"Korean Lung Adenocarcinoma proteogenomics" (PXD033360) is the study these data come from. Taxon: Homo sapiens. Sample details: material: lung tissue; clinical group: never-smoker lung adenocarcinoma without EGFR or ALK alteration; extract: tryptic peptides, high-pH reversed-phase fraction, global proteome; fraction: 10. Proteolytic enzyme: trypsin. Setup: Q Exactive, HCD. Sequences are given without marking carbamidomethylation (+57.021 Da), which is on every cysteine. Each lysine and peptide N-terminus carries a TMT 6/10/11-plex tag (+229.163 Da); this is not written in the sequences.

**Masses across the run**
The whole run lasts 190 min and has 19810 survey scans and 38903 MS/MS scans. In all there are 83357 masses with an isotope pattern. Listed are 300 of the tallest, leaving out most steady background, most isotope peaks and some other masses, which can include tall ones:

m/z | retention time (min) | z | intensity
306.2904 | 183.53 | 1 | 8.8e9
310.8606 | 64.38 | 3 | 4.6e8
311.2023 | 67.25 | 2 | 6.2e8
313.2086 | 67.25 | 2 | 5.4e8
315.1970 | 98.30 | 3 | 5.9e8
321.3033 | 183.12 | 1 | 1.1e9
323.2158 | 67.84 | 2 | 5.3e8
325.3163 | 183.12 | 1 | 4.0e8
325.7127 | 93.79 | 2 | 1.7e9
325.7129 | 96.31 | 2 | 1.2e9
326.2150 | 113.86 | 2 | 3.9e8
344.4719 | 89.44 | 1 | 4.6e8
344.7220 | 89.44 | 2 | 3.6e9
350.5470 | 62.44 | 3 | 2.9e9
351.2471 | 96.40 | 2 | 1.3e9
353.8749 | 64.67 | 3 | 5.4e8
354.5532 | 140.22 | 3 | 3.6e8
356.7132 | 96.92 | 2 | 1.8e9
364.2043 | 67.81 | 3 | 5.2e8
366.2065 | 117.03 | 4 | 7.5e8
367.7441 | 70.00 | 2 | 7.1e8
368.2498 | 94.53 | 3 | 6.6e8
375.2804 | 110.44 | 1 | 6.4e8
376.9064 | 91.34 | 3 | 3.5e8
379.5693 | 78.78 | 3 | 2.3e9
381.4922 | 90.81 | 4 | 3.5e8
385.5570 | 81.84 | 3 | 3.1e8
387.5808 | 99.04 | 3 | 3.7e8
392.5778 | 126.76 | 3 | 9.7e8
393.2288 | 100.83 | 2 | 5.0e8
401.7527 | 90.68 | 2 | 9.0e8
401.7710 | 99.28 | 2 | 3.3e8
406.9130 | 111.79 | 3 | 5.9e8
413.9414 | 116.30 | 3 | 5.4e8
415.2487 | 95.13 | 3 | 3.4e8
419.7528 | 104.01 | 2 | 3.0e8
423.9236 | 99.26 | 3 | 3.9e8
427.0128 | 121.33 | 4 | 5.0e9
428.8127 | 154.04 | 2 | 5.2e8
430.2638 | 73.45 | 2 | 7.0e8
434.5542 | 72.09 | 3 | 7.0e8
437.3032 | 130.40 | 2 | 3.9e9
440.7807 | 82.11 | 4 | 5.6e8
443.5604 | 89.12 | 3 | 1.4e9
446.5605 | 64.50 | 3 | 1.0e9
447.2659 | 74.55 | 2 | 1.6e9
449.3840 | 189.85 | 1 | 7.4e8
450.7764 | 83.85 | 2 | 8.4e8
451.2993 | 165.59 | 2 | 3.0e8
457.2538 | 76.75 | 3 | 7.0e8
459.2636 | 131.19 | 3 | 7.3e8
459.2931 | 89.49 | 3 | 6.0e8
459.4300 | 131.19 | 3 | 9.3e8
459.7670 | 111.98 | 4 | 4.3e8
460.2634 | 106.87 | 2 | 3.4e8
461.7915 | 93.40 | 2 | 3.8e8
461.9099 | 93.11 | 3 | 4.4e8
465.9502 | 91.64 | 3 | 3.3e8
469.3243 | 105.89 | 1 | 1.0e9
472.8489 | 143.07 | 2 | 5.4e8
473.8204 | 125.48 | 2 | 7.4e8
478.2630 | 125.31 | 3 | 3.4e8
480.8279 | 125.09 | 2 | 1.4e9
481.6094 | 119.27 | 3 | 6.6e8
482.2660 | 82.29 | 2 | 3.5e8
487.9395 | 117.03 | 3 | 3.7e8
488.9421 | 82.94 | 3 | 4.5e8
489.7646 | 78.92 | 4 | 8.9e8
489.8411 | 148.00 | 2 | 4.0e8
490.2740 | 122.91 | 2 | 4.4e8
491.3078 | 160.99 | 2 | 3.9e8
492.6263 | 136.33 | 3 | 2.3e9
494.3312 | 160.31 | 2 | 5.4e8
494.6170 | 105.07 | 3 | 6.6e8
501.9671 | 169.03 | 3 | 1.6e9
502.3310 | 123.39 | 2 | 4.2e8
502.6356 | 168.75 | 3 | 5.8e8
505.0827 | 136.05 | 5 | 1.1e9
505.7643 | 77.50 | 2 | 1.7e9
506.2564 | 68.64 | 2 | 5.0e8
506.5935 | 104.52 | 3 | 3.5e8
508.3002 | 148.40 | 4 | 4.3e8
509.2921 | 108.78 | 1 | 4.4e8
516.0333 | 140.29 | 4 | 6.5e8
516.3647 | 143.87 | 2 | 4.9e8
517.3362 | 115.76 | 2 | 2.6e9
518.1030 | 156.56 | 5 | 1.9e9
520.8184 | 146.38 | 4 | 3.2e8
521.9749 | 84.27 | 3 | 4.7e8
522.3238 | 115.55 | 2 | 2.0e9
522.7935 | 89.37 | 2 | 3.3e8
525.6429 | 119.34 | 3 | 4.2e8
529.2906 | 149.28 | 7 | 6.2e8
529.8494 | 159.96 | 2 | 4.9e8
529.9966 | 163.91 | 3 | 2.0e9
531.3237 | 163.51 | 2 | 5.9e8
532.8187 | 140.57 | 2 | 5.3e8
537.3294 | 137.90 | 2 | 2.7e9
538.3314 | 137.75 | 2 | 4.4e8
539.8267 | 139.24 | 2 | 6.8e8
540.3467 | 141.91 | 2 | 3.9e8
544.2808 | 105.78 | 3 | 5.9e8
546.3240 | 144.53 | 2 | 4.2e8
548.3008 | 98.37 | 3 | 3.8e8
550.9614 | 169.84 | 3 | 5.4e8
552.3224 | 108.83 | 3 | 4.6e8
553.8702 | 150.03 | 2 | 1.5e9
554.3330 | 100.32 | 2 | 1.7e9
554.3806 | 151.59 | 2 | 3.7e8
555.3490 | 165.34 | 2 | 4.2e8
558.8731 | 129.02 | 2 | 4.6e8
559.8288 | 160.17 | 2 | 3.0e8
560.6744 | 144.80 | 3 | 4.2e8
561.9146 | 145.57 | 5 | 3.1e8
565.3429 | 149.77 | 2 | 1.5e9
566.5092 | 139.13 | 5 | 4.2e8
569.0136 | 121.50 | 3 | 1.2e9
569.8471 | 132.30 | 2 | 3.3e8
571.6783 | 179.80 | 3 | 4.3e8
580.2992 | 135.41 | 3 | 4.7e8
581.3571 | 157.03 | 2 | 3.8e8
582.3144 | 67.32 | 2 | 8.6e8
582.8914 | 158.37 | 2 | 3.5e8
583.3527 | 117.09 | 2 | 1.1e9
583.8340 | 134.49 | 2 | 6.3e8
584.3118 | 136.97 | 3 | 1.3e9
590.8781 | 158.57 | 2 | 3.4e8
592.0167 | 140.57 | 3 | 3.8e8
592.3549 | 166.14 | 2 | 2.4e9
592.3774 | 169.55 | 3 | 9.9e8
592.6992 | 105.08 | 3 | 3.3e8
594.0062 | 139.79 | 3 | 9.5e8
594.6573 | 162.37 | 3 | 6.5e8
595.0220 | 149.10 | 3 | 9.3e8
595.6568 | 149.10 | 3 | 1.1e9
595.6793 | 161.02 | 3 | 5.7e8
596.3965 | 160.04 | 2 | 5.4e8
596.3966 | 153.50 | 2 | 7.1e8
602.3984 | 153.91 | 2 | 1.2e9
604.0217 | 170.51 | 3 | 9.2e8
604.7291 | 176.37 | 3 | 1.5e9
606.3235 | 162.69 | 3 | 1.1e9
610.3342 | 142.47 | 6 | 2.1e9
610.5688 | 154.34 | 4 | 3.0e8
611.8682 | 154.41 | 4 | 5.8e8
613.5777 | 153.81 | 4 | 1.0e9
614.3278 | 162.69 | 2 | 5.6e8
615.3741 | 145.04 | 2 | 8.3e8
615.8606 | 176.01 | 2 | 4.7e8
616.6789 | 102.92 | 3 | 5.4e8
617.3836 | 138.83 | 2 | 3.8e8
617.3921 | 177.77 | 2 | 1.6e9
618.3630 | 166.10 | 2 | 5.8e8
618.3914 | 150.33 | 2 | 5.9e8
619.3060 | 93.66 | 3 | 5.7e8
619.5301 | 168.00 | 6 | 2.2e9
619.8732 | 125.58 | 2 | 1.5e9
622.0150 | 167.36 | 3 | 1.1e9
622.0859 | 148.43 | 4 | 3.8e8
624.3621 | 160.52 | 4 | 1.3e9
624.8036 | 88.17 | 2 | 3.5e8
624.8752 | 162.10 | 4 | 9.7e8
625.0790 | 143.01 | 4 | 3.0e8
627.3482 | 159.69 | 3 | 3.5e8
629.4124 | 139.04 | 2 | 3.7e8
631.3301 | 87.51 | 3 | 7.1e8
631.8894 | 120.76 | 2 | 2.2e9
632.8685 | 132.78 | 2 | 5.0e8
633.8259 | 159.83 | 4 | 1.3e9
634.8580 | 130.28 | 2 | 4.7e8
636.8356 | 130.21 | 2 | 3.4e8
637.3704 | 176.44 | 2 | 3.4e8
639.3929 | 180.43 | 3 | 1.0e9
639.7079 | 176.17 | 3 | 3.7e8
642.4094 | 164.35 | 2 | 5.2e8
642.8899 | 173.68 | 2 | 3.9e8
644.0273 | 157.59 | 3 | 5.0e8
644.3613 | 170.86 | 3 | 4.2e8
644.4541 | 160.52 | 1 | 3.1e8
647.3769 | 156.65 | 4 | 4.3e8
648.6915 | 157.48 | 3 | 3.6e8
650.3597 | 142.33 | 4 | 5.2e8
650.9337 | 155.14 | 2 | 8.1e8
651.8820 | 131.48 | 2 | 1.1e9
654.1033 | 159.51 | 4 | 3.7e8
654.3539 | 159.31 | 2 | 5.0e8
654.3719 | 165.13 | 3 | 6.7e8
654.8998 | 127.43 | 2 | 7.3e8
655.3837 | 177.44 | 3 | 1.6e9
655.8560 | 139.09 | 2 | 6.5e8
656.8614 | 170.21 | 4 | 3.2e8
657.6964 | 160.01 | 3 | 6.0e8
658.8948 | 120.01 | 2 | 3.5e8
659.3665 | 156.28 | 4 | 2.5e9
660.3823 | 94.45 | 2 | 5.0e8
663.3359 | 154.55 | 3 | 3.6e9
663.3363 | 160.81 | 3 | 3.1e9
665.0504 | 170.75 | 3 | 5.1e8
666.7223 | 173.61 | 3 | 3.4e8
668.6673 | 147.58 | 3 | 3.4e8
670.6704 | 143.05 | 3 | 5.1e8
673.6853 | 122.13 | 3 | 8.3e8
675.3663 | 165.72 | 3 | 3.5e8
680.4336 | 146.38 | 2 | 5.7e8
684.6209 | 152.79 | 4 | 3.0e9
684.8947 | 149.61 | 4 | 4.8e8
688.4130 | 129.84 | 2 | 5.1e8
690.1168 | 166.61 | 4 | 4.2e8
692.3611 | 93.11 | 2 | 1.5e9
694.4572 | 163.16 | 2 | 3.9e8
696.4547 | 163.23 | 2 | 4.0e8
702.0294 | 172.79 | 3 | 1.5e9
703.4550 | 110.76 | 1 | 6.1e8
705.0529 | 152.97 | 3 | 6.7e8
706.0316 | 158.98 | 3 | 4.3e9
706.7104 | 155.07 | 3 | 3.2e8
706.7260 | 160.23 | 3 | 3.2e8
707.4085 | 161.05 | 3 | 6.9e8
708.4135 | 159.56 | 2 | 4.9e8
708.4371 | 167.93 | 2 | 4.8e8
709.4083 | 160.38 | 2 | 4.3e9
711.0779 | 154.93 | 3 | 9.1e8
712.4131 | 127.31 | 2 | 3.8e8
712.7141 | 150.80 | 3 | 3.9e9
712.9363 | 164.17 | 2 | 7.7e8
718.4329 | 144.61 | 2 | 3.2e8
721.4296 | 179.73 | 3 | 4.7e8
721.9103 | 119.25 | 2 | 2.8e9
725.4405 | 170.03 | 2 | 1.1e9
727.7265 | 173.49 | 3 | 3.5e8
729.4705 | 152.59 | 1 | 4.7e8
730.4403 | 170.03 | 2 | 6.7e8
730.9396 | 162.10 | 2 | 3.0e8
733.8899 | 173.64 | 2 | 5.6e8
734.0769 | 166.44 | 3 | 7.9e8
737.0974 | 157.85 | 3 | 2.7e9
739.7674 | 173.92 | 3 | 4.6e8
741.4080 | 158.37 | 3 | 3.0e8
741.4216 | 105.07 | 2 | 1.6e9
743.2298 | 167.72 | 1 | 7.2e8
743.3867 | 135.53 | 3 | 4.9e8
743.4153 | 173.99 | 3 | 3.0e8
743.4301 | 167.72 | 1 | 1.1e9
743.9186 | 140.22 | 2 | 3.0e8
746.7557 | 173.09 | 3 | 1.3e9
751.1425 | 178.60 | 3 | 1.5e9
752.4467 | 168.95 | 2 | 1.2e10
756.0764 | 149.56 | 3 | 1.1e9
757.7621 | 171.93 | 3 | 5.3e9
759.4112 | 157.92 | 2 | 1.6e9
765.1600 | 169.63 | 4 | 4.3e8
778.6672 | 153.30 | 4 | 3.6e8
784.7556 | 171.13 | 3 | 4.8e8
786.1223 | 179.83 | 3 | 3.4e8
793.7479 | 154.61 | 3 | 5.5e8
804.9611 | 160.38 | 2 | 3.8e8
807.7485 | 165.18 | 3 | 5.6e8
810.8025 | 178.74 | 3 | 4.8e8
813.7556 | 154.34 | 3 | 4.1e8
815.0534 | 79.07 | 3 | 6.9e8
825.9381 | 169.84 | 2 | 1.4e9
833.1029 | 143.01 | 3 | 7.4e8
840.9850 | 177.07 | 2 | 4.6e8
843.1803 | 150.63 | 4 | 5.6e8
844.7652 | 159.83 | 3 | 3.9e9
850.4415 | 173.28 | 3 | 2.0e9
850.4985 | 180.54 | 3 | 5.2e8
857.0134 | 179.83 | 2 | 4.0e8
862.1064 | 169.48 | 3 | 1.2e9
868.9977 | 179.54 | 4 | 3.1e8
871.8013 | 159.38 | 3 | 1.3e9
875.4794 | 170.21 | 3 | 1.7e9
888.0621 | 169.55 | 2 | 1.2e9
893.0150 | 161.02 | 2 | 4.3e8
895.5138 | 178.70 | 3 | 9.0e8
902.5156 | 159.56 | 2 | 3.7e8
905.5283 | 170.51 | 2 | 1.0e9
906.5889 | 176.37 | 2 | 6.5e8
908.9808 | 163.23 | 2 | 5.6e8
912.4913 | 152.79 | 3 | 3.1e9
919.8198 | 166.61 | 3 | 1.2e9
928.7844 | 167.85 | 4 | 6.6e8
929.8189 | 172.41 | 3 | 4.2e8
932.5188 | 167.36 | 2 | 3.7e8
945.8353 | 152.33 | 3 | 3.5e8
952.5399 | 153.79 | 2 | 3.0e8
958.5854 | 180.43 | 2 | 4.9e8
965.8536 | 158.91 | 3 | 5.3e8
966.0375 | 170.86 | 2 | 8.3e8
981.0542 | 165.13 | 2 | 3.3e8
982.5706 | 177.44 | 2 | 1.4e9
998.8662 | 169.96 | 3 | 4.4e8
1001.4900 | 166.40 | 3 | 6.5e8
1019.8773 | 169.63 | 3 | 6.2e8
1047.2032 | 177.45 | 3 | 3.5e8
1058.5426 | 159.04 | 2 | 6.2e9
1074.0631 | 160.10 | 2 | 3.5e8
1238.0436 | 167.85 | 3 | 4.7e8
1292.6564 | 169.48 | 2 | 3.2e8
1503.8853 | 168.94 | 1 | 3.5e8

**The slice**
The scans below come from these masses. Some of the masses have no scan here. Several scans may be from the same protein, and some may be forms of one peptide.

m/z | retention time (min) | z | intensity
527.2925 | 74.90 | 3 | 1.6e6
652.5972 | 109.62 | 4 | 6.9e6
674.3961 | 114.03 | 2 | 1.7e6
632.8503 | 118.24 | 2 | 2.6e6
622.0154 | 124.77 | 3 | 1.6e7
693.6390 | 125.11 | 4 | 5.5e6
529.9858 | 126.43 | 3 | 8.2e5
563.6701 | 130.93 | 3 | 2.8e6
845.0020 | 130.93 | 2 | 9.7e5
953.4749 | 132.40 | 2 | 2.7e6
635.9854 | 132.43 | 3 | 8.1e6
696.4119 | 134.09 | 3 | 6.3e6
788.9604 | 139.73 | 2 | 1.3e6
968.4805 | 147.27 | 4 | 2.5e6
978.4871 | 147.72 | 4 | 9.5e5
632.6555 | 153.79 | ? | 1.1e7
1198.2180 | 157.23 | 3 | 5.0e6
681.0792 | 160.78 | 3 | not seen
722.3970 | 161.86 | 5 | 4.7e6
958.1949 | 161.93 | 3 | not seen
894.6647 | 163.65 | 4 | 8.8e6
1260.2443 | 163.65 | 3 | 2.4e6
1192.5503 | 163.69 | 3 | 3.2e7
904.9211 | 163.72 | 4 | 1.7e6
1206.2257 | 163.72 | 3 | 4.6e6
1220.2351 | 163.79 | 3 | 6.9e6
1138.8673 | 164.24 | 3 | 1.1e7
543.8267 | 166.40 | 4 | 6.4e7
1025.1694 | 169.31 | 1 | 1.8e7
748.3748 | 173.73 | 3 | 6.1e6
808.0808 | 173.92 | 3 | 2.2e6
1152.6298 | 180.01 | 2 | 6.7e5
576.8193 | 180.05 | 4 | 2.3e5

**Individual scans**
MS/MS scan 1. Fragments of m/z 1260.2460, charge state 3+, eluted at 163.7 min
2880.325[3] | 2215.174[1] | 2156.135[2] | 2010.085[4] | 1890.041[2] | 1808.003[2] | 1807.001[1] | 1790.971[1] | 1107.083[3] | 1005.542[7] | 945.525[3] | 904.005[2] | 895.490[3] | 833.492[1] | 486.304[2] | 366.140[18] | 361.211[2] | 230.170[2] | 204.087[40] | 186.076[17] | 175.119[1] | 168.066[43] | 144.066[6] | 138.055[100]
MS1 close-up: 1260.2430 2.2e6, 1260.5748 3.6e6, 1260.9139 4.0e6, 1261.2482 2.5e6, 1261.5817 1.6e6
What each peak is:
HexNAc fragment: 138.055
HexNAc-2H2O: 168.066
HexNAc: 204.087
HexHexNAc: 366.140
HexNAc-H2O: 186.076
Y1 2+: 1005.542
HexNAc fragment: 144.066
Y1: 2010.085
Y2 2+: 1107.083
y4: 486.304
Y1+Fuc: 2156.135
Y0 iso1: 1808.003
cleaved tag: 230.170
b1: 361.211
Y0 2+: 904.005
Y0: 1807.001
y7: 833.492
y1: 175.119
Best match: MIEN(HexNAc5Hex5Fuc1)GSLSFLPTLR
Certainty: high, 90%
Protein: Biglycan (BGN, P21810)

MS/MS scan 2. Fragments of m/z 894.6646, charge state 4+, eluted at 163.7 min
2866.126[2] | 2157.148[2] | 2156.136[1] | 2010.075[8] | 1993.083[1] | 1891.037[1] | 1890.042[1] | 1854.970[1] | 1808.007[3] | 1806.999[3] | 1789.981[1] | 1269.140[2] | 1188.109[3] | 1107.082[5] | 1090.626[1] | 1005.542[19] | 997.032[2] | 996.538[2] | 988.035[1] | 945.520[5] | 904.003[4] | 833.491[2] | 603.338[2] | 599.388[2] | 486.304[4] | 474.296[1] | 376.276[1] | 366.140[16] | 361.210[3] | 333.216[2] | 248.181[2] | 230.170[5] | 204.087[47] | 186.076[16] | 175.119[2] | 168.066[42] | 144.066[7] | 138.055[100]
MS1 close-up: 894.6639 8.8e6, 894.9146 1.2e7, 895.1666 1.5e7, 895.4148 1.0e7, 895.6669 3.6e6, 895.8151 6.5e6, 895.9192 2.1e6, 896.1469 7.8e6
What each peak is:
HexNAc fragment: 138.055
HexNAc: 204.087
HexNAc-2H2O: 168.066
Y1 2+: 1005.542
HexHexNAc: 366.140
HexNAc-H2O: 186.076
Y1: 2010.075
HexNAc fragment: 144.066
cleaved tag: 230.170
Y2 2+: 1107.082
y4: 486.304
Y0 2+: 904.003
b1: 361.210
Y0 iso1: 1808.007
Y0: 1806.999
Y3 2+: 1188.109
y1: 175.119
Y1+Fuc iso1: 2157.148
b3: 603.338
Y4 2+: 1269.140
y5: 599.388
a1: 333.216
y7: 833.491
b2: 474.296
y10: 1090.626
Y1+Fuc: 2156.136
Best match: MIEN(HexNAc4Hex5Fuc1)GSLSFLPTLR
Certainty: high, 90%
Protein: Biglycan (BGN, P21810)

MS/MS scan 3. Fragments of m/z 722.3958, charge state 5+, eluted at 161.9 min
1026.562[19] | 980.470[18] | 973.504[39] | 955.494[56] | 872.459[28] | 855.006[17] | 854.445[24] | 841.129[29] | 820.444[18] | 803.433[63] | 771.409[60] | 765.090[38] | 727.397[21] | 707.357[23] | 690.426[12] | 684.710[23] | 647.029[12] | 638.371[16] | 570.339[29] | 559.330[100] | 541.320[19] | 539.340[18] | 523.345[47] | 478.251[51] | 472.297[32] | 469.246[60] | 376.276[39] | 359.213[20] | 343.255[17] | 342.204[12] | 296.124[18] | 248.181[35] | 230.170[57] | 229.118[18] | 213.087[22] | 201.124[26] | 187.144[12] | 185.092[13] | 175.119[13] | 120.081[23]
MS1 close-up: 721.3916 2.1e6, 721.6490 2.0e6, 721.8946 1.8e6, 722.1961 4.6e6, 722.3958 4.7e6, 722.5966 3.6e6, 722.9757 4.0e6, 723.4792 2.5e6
What each peak is:
b3: 559.330
y16 3+: 803.433
b5: 771.409
cleaved tag: 230.170
b7-H2O: 955.494
y2: 523.345
y1: 376.276
b7: 973.504
y15 3+: 765.090
b2: 472.297
y17 3+: 841.129
y10 3+: 570.339
b6: 872.459
internal IS: 201.124
b6-H2O: 854.445
imm. F: 120.081
y13 3+: 684.710
internal PD: 213.087
y14 3+: 727.397
b1: 359.213
b3-H2O: 541.320
y13 2+: 1026.562
internal LD: 229.118
y10 2+: 855.006
y3: 638.371
internal SP: 185.092
internal LLD: 342.204
y7 2+: 690.426
Best match: EISPDTTLLDLQNNDISELRKDDFK via the M+1 peak
Certainty: very high, 98%
Protein: Biglycan (BGN, P21810)

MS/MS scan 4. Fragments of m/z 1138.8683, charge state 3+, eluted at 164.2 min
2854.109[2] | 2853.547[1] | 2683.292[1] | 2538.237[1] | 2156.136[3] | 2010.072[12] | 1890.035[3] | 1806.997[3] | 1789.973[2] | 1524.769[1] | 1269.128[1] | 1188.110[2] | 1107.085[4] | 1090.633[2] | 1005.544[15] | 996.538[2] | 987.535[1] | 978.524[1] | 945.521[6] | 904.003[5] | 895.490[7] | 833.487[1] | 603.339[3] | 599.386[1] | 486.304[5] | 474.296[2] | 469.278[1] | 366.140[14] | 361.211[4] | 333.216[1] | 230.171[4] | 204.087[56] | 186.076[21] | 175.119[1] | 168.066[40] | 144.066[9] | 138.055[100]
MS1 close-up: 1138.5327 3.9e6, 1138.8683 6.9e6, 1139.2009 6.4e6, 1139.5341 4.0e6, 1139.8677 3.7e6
What each peak is:
HexNAc fragment: 138.055
HexNAc: 204.087
HexNAc-2H2O: 168.066
HexNAc-H2O: 186.076
Y1 2+: 1005.544
HexHexNAc: 366.140
Y1: 2010.072
HexNAc fragment: 144.066
Y0 2+: 904.003
y4: 486.304
Y2 2+: 1107.085
cleaved tag: 230.171
b1: 361.211
Y0: 1806.997
Y1+Fuc: 2156.136
b3: 603.339
y10: 1090.633
Y3 2+: 1188.110
b2: 474.296
y1: 175.119
y7: 833.487
y4-NH3: 469.278
Y4 2+: 1269.128
y5: 599.386
a1: 333.216
Best match: MIEN(HexNAc4Hex4Fuc1)GSLSFLPTLR via the M+1 peak
Certainty: high, 90%
Protein: Biglycan (BGN, P21810)

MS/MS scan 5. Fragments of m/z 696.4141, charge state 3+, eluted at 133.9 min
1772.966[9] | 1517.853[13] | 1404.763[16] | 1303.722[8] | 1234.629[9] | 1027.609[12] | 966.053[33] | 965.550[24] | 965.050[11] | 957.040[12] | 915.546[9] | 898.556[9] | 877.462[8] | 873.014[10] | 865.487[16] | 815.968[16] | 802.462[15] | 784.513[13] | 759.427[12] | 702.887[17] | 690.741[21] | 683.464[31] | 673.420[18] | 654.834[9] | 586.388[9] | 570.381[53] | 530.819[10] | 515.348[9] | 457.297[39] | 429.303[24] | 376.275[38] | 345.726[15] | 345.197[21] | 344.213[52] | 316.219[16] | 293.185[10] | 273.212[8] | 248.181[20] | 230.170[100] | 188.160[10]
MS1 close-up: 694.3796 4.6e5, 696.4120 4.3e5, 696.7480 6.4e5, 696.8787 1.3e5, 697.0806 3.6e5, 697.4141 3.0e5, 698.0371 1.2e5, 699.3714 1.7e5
What each peak is:
cleaved tag: 230.170
b3: 570.381
b1: 344.213
b2: 457.297
y1: 376.275
b4: 683.464
a2: 429.303
precursor-NH3 3+: 690.741
y4-NH3: 673.420
y10 2+: 702.887
y10: 1404.763
a1: 316.219
y12 2+: 815.968
y4 2+: 345.726
y5-NH3: 802.462
y11: 1517.853
b5: 784.513
y11 2+: 759.427
y7 2+: 530.819
y2-NH3: 515.348
y3-NH3: 586.388
b6: 898.556
y6-NH3: 915.546
y9: 1303.722
Best match: NILLTNEQLESARK
Certainty: very high, 99%
Protein: Sideroflexin-1 (SFXN1, Q9H9B4)

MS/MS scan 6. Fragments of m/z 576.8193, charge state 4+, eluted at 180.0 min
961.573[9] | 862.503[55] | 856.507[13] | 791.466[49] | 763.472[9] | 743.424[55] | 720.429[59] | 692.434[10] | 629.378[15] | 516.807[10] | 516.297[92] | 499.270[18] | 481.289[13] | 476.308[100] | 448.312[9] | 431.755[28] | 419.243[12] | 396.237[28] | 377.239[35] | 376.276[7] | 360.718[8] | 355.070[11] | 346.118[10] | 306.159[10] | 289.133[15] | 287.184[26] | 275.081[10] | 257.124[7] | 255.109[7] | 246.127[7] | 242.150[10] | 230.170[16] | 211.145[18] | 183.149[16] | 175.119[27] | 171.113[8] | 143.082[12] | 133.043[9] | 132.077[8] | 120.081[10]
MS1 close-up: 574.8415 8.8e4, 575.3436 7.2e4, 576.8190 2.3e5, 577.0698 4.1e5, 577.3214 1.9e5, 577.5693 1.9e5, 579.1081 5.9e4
What each peak is:
b2: 476.308
y4: 516.297
b4: 720.429
b6: 862.503
y6: 743.424
b5: 791.466
b1: 377.239
y1: 175.119
y4-NH3: 499.270
internal IP: 211.145
cleaved tag: 230.170
internal IP-CO: 183.149
y5: 629.378
y2-NH3: 289.133
y7: 856.507
internal AA: 143.082
y3: 419.243
internal ANC: 346.118
internal AAV: 242.150
y2: 306.159
a4: 692.434
internal NC: 275.081
imm. F: 120.081
a5: 763.472
imm. C(cam): 133.043
a2: 448.312
b7: 961.573
internal AV: 171.113
internal AAN: 257.124
Best match: FVPFAAVAAANCINIPLMR
Certainty: very high, 99%
Protein: Sideroflexin-1 (SFXN1, Q9H9B4) (or a close relative)

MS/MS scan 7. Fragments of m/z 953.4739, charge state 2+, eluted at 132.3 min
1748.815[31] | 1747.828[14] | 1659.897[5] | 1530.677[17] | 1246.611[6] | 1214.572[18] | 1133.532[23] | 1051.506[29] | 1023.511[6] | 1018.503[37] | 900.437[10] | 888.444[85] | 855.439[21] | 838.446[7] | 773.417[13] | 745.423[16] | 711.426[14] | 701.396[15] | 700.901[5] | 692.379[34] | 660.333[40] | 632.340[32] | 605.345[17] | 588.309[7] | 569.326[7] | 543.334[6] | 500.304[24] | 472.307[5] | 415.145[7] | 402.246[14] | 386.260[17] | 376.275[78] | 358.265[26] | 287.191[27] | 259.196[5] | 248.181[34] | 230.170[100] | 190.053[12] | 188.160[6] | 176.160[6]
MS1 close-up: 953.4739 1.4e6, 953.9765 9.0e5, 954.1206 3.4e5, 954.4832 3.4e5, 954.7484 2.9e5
What each peak is:
cleaved tag: 230.170
b6: 888.444
y1: 376.275
b4: 660.333
y7: 1018.503
y5: 692.379
a4: 632.340
b7: 1051.506
b1: 287.191
a2: 358.265
b3: 500.304
y8: 1133.532
y6: 855.439
b8: 1214.572
b2: 386.260
y4: 605.345
b12: 1530.677
a5: 745.423
b5: 773.417
a7: 1023.511
y9: 1246.611
a3: 472.307
a1: 259.196
Best match: GVNCIDYYSGGDK
Certainty: very high, 99%
Protein: Coatomer subunit beta' (COPB2, P35606)

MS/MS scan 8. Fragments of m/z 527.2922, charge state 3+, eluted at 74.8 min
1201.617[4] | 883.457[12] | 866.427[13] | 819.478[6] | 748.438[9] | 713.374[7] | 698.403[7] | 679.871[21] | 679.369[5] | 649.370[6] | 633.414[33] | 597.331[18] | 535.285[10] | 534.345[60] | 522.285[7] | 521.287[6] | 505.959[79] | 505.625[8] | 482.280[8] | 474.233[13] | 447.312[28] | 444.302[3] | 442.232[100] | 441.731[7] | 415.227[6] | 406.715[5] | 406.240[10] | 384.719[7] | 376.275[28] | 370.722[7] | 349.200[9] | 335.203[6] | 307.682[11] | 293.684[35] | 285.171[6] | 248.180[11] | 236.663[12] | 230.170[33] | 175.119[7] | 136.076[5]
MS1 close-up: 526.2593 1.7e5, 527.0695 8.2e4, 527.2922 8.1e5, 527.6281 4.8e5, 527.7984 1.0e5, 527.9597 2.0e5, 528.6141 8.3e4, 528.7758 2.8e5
What each peak is:
precursor-CH4SO 3+: 505.959
y3: 534.345
y4: 633.414
cleaved tag: 230.170
y2: 447.312
y1: 376.275
b3-NH3: 597.331
b6 2+: 474.233
b6-CH4SO: 883.457
b3 2+: 307.682
y5: 748.438
y6: 819.478
precursor-H2O 3+: 521.287
Best match: RNNM(ox)ADVSAK
Certainty: very high, 99%
Protein: RUS family member 1 (RUSF1, Q96GQ5)

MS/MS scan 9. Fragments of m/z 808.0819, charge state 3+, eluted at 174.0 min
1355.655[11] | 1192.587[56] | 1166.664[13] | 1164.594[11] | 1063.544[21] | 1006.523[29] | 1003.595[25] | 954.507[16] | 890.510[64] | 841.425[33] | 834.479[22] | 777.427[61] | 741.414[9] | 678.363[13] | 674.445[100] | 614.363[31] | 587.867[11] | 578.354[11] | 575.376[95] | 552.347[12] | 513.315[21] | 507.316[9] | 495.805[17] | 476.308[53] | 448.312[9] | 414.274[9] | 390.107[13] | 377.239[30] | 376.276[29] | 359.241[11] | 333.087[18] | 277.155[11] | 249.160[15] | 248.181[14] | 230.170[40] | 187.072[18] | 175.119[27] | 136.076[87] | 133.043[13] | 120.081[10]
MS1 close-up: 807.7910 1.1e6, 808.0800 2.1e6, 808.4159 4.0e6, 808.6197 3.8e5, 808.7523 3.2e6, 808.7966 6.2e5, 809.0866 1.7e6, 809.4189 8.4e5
What each peak is:
b4: 674.445
b3: 575.376
imm. Y: 136.076
y8-CH4SO: 890.510
y7-CH4SO: 777.427
b9: 1192.587
b2: 476.308
cleaved tag: 230.170
y7: 841.425
y6-CH4SO: 614.363
b1: 377.239
b7: 1006.523
y1: 175.119
y9-CH4SO: 1003.595
b5: 834.479
y5-CH4SO: 513.315
b8: 1063.544
internal CGD: 333.087
internal GE: 187.072
y8: 954.507
internal YI-CO: 249.160
y6: 678.363
internal CGDG: 390.107
y10-CH4SO: 1166.664
imm. C(cam): 133.043
internal YI: 277.155
y3: 359.241
a9: 1164.594
b10: 1355.655
imm. F: 120.081
a2: 448.312
Best match: FVVVCGDGEYIIYTAM(ox)ALR
Certainty: very high, 99%
Protein: Coatomer subunit beta' (COPB2, P35606)

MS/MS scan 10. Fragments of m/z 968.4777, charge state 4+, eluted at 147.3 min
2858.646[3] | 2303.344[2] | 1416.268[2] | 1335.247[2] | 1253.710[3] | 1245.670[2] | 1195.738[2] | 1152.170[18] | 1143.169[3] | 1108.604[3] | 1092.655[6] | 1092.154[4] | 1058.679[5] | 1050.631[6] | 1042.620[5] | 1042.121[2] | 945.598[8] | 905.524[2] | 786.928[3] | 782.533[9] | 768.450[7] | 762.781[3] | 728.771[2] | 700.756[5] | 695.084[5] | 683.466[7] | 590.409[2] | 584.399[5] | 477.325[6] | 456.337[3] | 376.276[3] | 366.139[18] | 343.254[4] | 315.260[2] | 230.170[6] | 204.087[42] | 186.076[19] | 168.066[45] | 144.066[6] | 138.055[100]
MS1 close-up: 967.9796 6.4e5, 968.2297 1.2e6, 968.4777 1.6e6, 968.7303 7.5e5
What each peak is:
HexNAc fragment: 138.055
HexNAc-2H2O: 168.066
HexNAc: 204.087
HexNAc-H2O: 186.076
Y1 2+: 1152.170
HexHexNAc: 366.139
b5: 782.533
b6: 945.598
b4: 683.466
Y1 3+: 768.450
Y0 2+: 1050.631
y2: 477.325
cleaved tag: 230.170
HexNAc fragment: 144.066
b7: 1058.679
b3: 584.399
Y0 3+: 700.756
b1: 343.254
Y2 2+: 1253.710
b2: 456.337
y1: 376.276
Y1: 2303.344
b8: 1195.738
y6: 905.524
a1: 315.260
y3: 590.409
Best match: LLQVVYLHSNNITK carrying about 1769 Da of N-glycan of unsettled composition, taking the precursor as the M+2 isotope peak
Certainty: high, 90%
Protein: Biglycan (BGN, P21810)

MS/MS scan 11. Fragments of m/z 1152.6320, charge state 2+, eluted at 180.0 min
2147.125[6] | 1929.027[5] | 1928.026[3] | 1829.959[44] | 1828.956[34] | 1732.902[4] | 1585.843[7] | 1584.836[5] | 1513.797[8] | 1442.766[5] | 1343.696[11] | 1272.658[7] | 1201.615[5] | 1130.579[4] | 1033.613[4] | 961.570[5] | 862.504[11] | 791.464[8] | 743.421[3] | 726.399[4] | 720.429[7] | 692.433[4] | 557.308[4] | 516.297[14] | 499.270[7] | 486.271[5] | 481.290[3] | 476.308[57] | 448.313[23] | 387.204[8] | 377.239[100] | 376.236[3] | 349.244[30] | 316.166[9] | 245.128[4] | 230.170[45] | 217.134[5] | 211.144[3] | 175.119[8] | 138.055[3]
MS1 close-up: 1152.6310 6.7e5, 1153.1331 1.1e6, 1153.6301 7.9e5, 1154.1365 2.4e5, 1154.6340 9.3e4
The same neutral mass as scan 6, at another charge and at about the same time. Shared peaks include that scan's b2, b4, b5, b6, b7, y1, y4 and y6.
What each peak is:
b1: 377.239
b2: 476.308
cleaved tag: 230.170
y17 iso1: 1829.959
y17: 1828.956
a1: 349.244
a2: 448.313
y4: 516.297
y12: 1343.696
b6: 862.504
internal PFA: 316.166
internal PFAA: 387.204
b5: 791.464
y1: 175.119
y14: 1513.797
y4-NH3: 499.270
y11: 1272.658
y15 iso1: 1585.843
b4: 720.429
internal PFAAV: 486.271
y18 iso1: 1929.027
y15: 1584.836
b7: 961.570
y10: 1201.615
y13: 1442.766
internal PF-CO: 217.134
internal PFAAVA: 557.308
a4: 692.433
internal PF: 245.128
y9: 1130.579
y6-NH3: 726.399
y18: 1928.026
y6: 743.421
internal IP: 211.144
Best match: FVPFAAVAAANCINIPLMR
Certainty: very high, 99%
Protein: Sideroflexin-1 (SFXN1, Q9H9B4) (or a close relative)

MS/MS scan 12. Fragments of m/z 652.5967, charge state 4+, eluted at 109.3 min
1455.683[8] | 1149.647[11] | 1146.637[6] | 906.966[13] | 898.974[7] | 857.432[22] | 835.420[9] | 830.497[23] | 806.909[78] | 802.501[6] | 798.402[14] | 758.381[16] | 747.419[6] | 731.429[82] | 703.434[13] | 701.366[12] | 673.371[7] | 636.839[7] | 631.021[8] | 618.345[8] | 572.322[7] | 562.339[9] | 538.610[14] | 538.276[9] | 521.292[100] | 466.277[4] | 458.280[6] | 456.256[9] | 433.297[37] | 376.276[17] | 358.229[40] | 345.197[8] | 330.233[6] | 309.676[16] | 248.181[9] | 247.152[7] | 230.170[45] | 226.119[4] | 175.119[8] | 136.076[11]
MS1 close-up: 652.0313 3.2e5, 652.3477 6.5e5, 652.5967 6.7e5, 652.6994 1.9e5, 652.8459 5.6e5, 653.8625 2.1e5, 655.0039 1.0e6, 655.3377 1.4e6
What each peak is:
b2: 521.292
b4: 731.429
cleaved tag: 230.170
b1: 358.229
y2: 433.297
b5: 830.497
y1: 376.276
a4: 703.434
imm. Y: 136.076
y3: 562.339
b3: 618.345
y4-H2O: 673.371
a1: 330.233
a5: 802.501
Best match: QYPLVTPNEERNVM(ox)EEGK
Certainty: high, 90%
Protein: Coatomer subunit beta' (COPB2, P35606)

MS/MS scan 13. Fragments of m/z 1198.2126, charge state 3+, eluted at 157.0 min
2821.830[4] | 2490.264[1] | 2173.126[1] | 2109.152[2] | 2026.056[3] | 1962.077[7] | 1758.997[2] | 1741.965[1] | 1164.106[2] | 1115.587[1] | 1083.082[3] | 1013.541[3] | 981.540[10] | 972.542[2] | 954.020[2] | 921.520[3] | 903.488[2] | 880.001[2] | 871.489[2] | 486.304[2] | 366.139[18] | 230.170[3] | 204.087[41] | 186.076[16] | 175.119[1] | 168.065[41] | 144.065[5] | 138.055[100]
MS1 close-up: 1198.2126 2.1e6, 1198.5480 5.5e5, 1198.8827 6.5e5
What each peak is: -
Best match: no peptide assigned

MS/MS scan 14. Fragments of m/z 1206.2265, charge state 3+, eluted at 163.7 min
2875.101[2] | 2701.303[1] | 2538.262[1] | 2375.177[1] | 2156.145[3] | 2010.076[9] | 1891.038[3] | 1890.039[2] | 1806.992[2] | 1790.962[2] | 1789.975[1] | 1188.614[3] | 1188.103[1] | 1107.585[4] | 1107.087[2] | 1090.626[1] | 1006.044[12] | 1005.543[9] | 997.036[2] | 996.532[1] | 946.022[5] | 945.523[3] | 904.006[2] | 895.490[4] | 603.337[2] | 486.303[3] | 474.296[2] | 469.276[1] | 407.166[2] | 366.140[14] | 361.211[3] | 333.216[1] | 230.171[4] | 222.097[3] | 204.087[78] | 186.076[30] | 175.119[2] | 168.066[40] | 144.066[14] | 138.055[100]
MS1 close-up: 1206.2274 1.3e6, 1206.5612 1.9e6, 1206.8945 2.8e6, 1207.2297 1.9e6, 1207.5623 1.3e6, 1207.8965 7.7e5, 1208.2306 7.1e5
What each peak is:
HexNAc fragment: 138.055
HexNAc: 204.087
HexNAc-2H2O: 168.066
HexNAc-H2O: 186.076
HexNAc fragment: 144.066
HexHexNAc: 366.140
Y1 2+ iso1: 1006.044
Y1: 2010.076
Y1 2+: 1005.543
Y2 2+ iso1: 1107.585
cleaved tag: 230.171
y4: 486.303
b1: 361.211
Y1+Fuc: 2156.145
Y3 2+ iso1: 1188.614
Y0 2+: 904.006
Y0: 1806.992
Y2 2+: 1107.087
b2: 474.296
b3: 603.337
y1: 175.119
y4-NH3: 469.276
y10: 1090.626
Y3 2+: 1188.103
a1: 333.216
Best match: MIEN(HexNAc5Hex4Fuc1)GSLSFLPTLR
Certainty: high, 90%
Protein: Biglycan (BGN, P21810)

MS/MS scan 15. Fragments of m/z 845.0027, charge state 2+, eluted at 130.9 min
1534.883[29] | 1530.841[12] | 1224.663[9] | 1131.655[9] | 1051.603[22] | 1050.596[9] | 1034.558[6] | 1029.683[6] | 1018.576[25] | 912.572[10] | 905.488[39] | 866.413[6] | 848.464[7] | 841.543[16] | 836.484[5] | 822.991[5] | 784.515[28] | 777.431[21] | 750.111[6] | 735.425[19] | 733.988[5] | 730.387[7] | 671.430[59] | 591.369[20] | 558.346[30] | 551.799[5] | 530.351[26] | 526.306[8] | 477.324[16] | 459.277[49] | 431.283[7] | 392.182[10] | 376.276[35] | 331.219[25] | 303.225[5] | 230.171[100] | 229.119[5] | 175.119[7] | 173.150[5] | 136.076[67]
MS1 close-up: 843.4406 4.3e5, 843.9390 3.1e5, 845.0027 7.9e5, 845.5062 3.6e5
What each peak is:
cleaved tag: 230.171
b4: 671.430
b2: 459.277
y7: 905.488
y1: 376.276
b3: 558.346
b5: 784.515
a3: 530.351
y8: 1018.576
b1: 331.219
y5: 777.431
y3: 591.369
y2: 477.324
b6: 841.543
b7: 912.572
y9: 1131.655
a2: 431.283
y6: 848.464
precursor-NH3 2+: 836.484
a1: 303.225
Best match: TQVLLGAGENTK
Certainty: very high, 99%
Protein: Plasma protease C1 inhibitor (SERPING1, P05155)

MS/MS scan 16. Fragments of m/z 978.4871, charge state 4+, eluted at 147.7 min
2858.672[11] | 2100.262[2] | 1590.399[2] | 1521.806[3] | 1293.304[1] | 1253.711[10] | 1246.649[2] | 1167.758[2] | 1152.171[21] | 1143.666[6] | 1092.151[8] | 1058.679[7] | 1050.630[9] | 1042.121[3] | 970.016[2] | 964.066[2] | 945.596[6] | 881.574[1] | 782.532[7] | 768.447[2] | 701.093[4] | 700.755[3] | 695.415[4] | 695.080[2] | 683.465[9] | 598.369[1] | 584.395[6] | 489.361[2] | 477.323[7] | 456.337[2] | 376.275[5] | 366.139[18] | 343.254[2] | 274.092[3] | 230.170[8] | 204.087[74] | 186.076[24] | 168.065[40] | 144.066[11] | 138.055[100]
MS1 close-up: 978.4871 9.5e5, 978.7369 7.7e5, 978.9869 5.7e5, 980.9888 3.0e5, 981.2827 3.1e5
What each peak is:
HexNAc fragment: 138.055
HexNAc: 204.087
HexNAc-2H2O: 168.065
HexNAc-H2O: 186.076
Y1 2+: 1152.171
HexHexNAc: 366.139
HexNAc fragment: 144.066
Y2 2+: 1253.711
b4: 683.465
Y0 2+: 1050.630
cleaved tag: 230.170
b7: 1058.679
b5: 782.532
y2: 477.323
b3: 584.395
b6: 945.596
y1: 376.275
Y0 3+ iso1: 701.093
Y0 3+: 700.755
b1: 343.254
Y0: 2100.262
b2: 456.337
Y1 3+: 768.447
b8 2+: 598.369
Best match: LLQVVYLHSNNITK carrying about 1810 Da of N-glycan of unsettled composition, taking the precursor as the M+1 isotope peak
Certainty: high, 90%
Protein: Biglycan (BGN, P21810)

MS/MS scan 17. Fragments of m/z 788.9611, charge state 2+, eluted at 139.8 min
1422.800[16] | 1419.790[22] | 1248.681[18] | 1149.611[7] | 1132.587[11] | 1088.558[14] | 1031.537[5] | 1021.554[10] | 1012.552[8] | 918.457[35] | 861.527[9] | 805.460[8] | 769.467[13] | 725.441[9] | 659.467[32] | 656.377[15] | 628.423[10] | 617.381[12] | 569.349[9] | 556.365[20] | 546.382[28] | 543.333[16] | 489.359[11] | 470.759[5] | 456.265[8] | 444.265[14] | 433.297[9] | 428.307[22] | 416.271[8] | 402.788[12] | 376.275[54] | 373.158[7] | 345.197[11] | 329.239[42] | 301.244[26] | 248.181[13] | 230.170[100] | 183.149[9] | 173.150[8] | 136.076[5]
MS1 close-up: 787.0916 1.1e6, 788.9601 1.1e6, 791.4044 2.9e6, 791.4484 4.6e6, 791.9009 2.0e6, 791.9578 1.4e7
What each peak is:
cleaved tag: 230.170
y1: 376.275
b1: 329.239
b6: 918.457
y4: 659.467
y3: 546.382
a1: 301.244
b2: 428.307
b3: 556.365
y9: 1248.681
b8: 1088.558
y2: 489.359
y8-NH3: 1132.587
y7: 1021.554
y6: 861.527
y8: 1149.611
b7: 1031.537
Best match: VVQCSDLGLK
Certainty: very high, 99%
Protein: Biglycan (BGN, P21810)

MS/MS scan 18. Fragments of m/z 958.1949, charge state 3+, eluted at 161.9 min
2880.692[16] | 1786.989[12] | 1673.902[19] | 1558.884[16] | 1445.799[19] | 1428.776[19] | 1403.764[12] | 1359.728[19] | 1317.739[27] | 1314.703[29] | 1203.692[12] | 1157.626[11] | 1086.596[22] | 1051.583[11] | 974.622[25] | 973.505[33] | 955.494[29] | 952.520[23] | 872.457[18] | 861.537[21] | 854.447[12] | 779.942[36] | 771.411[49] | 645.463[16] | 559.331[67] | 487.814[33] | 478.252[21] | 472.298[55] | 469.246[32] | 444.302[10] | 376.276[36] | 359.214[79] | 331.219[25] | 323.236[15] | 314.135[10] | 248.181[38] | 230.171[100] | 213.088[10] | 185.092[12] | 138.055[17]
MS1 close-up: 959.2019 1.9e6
What each peak is:
cleaved tag: 230.171
b1: 359.214
b3: 559.331
b2: 472.298
b5: 771.411
y1: 376.276
y11 2+: 779.942
b7: 973.505
y6 2+: 487.814
b10: 1314.703
b7-H2O: 955.494
y9: 1317.739
a1: 331.219
y6: 974.622
precursor-NH3 3+: 952.520
b8: 1086.596
y5: 861.537
y10: 1445.799
y10-NH3: 1428.776
y12: 1673.902
b6: 872.457
y11: 1558.884
y3: 645.463
y3 2+: 323.236
y8: 1203.692
b6-H2O: 854.447
internal SP: 185.092
y13: 1786.989
y18 2+: 1157.626
y16 2+: 1051.583
a2: 444.302
internal PD: 213.088
internal PDT: 314.135
Best match: EISPDTTLLDLQNNDISELRK
Certainty: very high, 99%
Protein: Biglycan (BGN, P21810)

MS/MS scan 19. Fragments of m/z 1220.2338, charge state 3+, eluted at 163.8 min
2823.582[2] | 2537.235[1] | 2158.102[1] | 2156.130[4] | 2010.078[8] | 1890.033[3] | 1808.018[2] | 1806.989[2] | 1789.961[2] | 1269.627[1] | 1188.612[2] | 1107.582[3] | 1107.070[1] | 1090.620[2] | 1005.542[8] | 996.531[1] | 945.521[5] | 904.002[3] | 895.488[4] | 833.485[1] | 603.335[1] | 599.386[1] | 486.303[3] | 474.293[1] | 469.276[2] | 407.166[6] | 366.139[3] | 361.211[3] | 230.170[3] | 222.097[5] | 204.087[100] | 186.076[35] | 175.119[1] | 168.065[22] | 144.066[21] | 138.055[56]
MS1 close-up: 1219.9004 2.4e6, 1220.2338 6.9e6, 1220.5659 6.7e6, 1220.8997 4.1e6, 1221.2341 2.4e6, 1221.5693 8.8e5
What each peak is:
HexNAc: 204.087
HexNAc fragment: 138.055
HexNAc-H2O: 186.076
HexNAc-2H2O: 168.065
HexNAc fragment: 144.066
Y1 2+: 1005.542
Y1: 2010.078
Y1+Fuc: 2156.130
Y2 2+ iso1: 1107.582
HexHexNAc: 366.139
y4: 486.303
cleaved tag: 230.170
Y0 2+: 904.002
b1: 361.211
Y0: 1806.989
y4-NH3: 469.276
y10: 1090.620
y1: 175.119
y5: 599.386
Y2 2+: 1107.070
b3: 603.335
b2: 474.293
Y4: 2537.235
y7: 833.485
Best match: MIEN(HexNAc6Hex3Fuc1)GSLSFLPTLR via the M+1 peak
Certainty: high, 90%
Protein: Biglycan (BGN, P21810)

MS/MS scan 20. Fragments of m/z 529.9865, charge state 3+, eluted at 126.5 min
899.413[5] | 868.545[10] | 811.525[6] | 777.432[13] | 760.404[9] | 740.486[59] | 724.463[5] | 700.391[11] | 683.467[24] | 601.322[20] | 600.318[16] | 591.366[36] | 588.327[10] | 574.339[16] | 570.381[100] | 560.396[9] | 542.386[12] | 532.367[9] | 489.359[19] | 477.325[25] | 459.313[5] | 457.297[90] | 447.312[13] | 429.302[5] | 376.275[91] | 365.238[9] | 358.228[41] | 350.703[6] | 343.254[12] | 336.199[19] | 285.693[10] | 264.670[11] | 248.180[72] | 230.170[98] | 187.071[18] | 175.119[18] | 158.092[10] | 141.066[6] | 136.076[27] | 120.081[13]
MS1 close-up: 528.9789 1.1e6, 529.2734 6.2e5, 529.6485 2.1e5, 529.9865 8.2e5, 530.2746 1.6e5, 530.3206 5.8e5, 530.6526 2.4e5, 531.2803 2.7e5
Relative to scan 15, this peptide measures about 101.05 Da lighter. The peaks in common include scan 15's y1, y2, y3 and y5. Moved by the same mass: that scan's b2 to 358.228 (b1 here), b3 to 457.297 (b2 here), b4 to 570.381 (b3 here), b5 to 683.467 (b4 here), b6 to 740.486 (b5 here).
What each peak is:
b3: 570.381
cleaved tag: 230.170
y1: 376.275
b2: 457.297
b5: 740.486
b1: 358.228
y3: 591.366
y2: 477.325
b4: 683.467
internal GE: 187.071
y3-NH3: 574.339
y5: 777.432
a3: 542.386
b7: 868.545
y5-NH3: 760.404
b6: 811.525
a2: 429.302
y2-H2O: 459.313
Best match: QVLLGAGENTK
Certainty: very high, 99%
Protein: Plasma protease C1 inhibitor (SERPING1, P05155)

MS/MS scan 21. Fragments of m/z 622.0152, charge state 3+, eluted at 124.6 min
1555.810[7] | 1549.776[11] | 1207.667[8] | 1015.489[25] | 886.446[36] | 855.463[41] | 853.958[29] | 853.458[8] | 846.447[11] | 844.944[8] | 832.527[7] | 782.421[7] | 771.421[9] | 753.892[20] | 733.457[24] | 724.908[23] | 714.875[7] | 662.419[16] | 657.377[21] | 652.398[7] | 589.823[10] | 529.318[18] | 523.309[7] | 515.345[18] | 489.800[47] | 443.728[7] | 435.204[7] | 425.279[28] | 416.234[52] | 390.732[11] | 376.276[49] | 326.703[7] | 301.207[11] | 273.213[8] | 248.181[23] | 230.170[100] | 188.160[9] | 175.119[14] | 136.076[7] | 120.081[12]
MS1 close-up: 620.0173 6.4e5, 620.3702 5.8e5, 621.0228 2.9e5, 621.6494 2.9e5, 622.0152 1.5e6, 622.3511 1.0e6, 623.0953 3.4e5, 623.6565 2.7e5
What each peak is:
cleaved tag: 230.170
b2: 416.234
y1: 376.276
y6 2+: 489.800
b6: 886.446
y5 2+: 425.279
b7: 1015.489
y4-NH3: 733.457
y10 2+: 724.908
b4: 657.377
y2-NH3: 515.345
b3: 529.318
y3-NH3: 662.419
imm. F: 120.081
b1: 301.207
b5: 771.421
a1: 273.213
y8: 1207.667
y11 2+: 782.421
y5-NH3: 832.527
Best match: ADLQNDEVAFRK
Certainty: very high, 99%
Protein: Small ribosomal subunit protein eS1 (RPS3A, P61247)

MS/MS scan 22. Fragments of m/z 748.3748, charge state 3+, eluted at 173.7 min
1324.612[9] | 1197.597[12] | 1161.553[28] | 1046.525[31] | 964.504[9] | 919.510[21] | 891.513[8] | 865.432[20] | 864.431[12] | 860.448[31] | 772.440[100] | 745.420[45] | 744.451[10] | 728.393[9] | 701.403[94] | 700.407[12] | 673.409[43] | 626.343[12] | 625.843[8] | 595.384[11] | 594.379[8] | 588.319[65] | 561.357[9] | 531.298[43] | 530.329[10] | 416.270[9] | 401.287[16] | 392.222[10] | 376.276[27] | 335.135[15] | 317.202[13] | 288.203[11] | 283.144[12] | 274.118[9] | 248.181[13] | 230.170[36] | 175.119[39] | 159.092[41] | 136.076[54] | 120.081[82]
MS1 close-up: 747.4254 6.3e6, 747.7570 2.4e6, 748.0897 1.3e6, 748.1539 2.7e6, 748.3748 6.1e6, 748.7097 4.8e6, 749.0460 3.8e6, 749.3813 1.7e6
What each peak is:
b6: 772.440
b5: 701.403
imm. F: 120.081
b4: 588.319
imm. Y: 136.076
y6: 745.420
a5: 673.409
b3: 531.298
imm. W: 159.092
y1: 175.119
cleaved tag: 230.170
y7: 860.448
y8: 1046.525
y9: 1161.553
b7: 919.510
y3: 401.287
b1: 317.202
b9: 1197.597
y2: 288.203
y4: 530.329
y10: 1324.612
b2: 416.270
y6-NH3: 728.393
a7: 891.513
Best match: SVN(deam)GLAFYDWDNTELIR
Certainty: very high, 99%
Protein: Coatomer subunit beta' (COPB2, P35606)

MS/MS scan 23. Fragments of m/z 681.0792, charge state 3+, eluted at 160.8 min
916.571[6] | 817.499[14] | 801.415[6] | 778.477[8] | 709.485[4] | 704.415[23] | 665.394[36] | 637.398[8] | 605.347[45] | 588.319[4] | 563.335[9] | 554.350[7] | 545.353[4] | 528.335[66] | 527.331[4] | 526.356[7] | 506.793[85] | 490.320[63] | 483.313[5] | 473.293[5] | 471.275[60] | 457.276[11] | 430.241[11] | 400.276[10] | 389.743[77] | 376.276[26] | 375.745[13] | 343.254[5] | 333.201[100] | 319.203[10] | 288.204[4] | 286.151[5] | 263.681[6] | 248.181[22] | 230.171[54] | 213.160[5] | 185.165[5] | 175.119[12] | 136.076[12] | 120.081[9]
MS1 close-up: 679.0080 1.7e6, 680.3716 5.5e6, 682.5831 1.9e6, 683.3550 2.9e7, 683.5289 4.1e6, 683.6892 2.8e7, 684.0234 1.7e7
What each peak is:
b4 2+: 333.201
b7 2+: 506.793
b5 2+: 389.743
b3: 528.335
y2: 490.320
b6 2+: 471.275
cleaved tag: 230.171
y3: 605.347
b4: 665.394
y1: 376.276
y4: 704.415
y5: 817.499
imm. Y: 136.076
b2: 400.276
b8 2+: 563.335
a4: 637.398
b5: 778.477
y6: 916.571
internal LV-CO: 185.165
y2-NH3: 473.293
internal LV: 213.160
y3-NH3: 588.319
Best match: GLQHLYALVLVN(deam)NK
Certainty: very high, 99%
Protein: Biglycan (BGN, P21810)

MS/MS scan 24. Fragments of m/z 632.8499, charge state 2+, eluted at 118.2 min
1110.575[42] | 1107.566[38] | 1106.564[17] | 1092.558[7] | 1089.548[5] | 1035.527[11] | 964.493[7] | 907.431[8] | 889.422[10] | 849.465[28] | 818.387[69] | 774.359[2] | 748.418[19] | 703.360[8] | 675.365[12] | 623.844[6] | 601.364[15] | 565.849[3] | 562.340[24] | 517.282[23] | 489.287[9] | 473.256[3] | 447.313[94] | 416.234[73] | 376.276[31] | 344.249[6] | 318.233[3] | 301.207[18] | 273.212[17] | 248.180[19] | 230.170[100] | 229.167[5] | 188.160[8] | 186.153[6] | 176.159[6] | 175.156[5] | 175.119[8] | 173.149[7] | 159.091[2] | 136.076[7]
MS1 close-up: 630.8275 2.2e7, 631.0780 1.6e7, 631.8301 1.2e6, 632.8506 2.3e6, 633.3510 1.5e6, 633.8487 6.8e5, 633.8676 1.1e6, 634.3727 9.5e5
What each peak is:
cleaved tag: 230.170
y2: 447.313
b2: 416.234
b5: 818.387
y1: 376.276
y5: 849.465
y3: 562.340
b3: 517.282
y4: 748.418
b1: 301.207
a1: 273.212
a4: 675.365
b6: 889.422
a3: 489.287
b4: 703.360
y6: 964.493
precursor-H2O 2+: 623.844
imm. W: 159.091
Best match: ADTWDAK
Certainty: very high, 99%
Protein: E3 ubiquitin-protein ligase TRIP12 (TRIP12, Q14669)

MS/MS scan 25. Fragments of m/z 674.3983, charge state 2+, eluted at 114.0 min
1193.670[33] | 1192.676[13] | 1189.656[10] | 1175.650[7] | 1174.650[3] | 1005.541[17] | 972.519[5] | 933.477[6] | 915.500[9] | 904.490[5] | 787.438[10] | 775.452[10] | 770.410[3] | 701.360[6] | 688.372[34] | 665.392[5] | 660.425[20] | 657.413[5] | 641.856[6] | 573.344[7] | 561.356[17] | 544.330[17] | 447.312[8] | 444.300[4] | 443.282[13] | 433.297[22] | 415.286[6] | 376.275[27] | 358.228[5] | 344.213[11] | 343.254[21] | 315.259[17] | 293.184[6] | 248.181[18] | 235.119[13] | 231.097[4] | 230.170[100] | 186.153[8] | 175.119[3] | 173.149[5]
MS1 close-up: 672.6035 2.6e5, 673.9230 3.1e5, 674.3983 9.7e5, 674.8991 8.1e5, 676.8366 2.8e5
What each peak is:
cleaved tag: 230.170
b4: 688.372
y1: 376.275
y2: 433.297
b1: 343.254
y4: 660.425
y3: 561.356
y3-NH3: 544.330
a1: 315.259
y7: 1005.541
b5: 787.438
y5: 775.452
b6: 915.500
b3: 573.344
y2-H2O: 415.286
y6: 904.490
b7: 972.519
precursor-H2O 2+: 665.392
internal TE: 231.097
b2: 444.300
Best match: ITEDVQGK
Certainty: very high, 99%
Protein: Small ribosomal subunit protein eS1 (RPS3A, P61247)

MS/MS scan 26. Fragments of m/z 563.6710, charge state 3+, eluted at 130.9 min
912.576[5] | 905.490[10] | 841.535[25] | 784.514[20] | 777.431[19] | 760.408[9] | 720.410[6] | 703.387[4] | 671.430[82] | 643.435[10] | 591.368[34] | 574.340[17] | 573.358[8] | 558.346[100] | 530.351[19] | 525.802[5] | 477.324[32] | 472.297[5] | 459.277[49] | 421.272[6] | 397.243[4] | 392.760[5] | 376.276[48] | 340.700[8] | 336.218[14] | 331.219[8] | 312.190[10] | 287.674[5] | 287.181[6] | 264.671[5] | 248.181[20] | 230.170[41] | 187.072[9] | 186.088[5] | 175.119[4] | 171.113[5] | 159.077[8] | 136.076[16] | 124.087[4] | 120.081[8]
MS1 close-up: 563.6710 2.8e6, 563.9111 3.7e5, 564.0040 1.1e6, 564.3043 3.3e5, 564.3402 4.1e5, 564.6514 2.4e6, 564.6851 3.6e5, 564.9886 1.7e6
The same neutral mass as scan 15, in a different charge state and at about the same time. The peaks in common include scan 15's b5, b6, b7, y1, y2, y3, y5 and y7.
What each peak is:
b3: 558.346
b4: 671.430
b2: 459.277
y1: 376.276
cleaved tag: 230.170
y3: 591.368
y2: 477.324
b6: 841.535
b5: 784.514
y5: 777.431
a3: 530.351
y3-NH3: 574.340
y7: 905.490
a4: 643.435
internal GE: 187.072
y5-NH3: 760.408
b1: 331.219
internal GE-CO: 159.077
y3-H2O: 573.358
y4: 720.410
y3-H2O 2+: 287.181
internal LG: 171.113
internal GAG: 186.088
b7: 912.576
y3-NH3 2+: 287.674
y4-NH3: 703.387
Best match: TQVLLGAGENTK
Certainty: very high, 99%
Protein: Plasma protease C1 inhibitor (SERPING1, P05155)

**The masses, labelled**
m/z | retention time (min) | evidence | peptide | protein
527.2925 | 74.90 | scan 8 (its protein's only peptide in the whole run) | RNNM(ox)ADVSAK | RUSF1 (rests on one peptide)
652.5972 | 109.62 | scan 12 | QYPLVTPNEERNVM(ox)EEGK | COPB2
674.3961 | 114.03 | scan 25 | ITEDVQGK | RPS3A
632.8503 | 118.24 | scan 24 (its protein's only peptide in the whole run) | ADTWDAK | TRIP12 (rests on one peptide)
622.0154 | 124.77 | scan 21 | ADLQNDEVAFRK | RPS3A
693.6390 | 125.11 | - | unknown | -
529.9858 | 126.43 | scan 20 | QVLLGAGENTK | SERPING1
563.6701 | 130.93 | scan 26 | TQVLLGAGENTK | SERPING1
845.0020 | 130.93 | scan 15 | TQVLLGAGENTK | SERPING1
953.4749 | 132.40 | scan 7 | GVNCIDYYSGGDK | COPB2
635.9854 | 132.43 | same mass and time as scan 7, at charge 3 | GVNCIDYYSGGDK | COPB2
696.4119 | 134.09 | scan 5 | NILLTNEQLESARK | SFXN1
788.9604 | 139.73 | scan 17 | VVQCSDLGLK | BGN
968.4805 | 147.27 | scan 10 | LLQVVYLHSNNITK plus an N-glycan near 1769 Da; its composition is open, taking the precursor as the M+2 isotope peak | BGN
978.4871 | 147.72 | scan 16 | LLQVVYLHSNNITK plus an N-glycan near 1810 Da; its composition is open, taking the precursor as the M+1 isotope peak | BGN
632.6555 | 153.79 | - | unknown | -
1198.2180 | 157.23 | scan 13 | unknown | -
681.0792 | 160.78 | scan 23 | GLQHLYALVLVN(deam)NK | BGN
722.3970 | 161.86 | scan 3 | EISPDTTLLDLQNNDISELRKDDFK via the M+1 peak | BGN
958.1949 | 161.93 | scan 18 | EISPDTTLLDLQNNDISELRK | BGN
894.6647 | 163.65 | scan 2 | MIEN(HexNAc4Hex5Fuc1)GSLSFLPTLR | BGN
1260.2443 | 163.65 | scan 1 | MIEN(HexNAc5Hex5Fuc1)GSLSFLPTLR | BGN
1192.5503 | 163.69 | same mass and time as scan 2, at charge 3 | MIEN(HexNAc4Hex5Fuc1)GSLSFLPTLR | BGN
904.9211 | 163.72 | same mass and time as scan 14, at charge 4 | MIEN(HexNAc5Hex4Fuc1)GSLSFLPTLR | BGN
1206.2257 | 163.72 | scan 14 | MIEN(HexNAc5Hex4Fuc1)GSLSFLPTLR | BGN
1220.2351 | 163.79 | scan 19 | MIEN(HexNAc6Hex3Fuc1)GSLSFLPTLR via the M+1 peak | BGN
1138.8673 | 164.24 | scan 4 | MIEN(HexNAc4Hex4Fuc1)GSLSFLPTLR via the M+1 peak | BGN
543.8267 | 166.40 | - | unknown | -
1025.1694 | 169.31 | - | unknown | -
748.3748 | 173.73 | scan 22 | SVN(deam)GLAFYDWDNTELIR | COPB2
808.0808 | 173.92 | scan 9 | FVVVCGDGEYIIYTAM(ox)ALR | COPB2
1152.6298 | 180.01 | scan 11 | FVPFAAVAAANCINIPLMR | SFXN1 (or a close relative)
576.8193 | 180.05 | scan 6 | FVPFAAVAAANCINIPLMR | SFXN1 (or a close relative)

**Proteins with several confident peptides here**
- Scans 1, 2, 3, 4, 10, 14, 16, 17, 18, 19 and 23: 6 peptides of Biglycan (BGN, P21810). These scans cover residues 73-82, 87-125, 267-280 and 301-314 of its 368 residues.
- Scans 5, 6 and 11: 2 peptides of Sideroflexin-1 (SFXN1, Q9H9B4). These scans cover residues 36-49 and 179-197 of its 322 residues. 1 of the peptides could also come from a close relative.
- Scans 7, 9, 12 and 22: 4 peptides of Coatomer subunit beta' (COPB2, P35606). These scans cover residues 187-199, 366-384, 443-459 and 823-840 of its 906 residues.
- Scans 15, 20 and 26: 2 peptides of Plasma protease C1 inhibitor (SERPING1, P05155). These scans cover residues 179-190 of its 500 residues.
- Scans 21 and 25: 2 peptides of Small ribosomal subunit protein eS1 (RPS3A, P61247). These scans cover residues 72-83 and 87-94 of its 264 residues.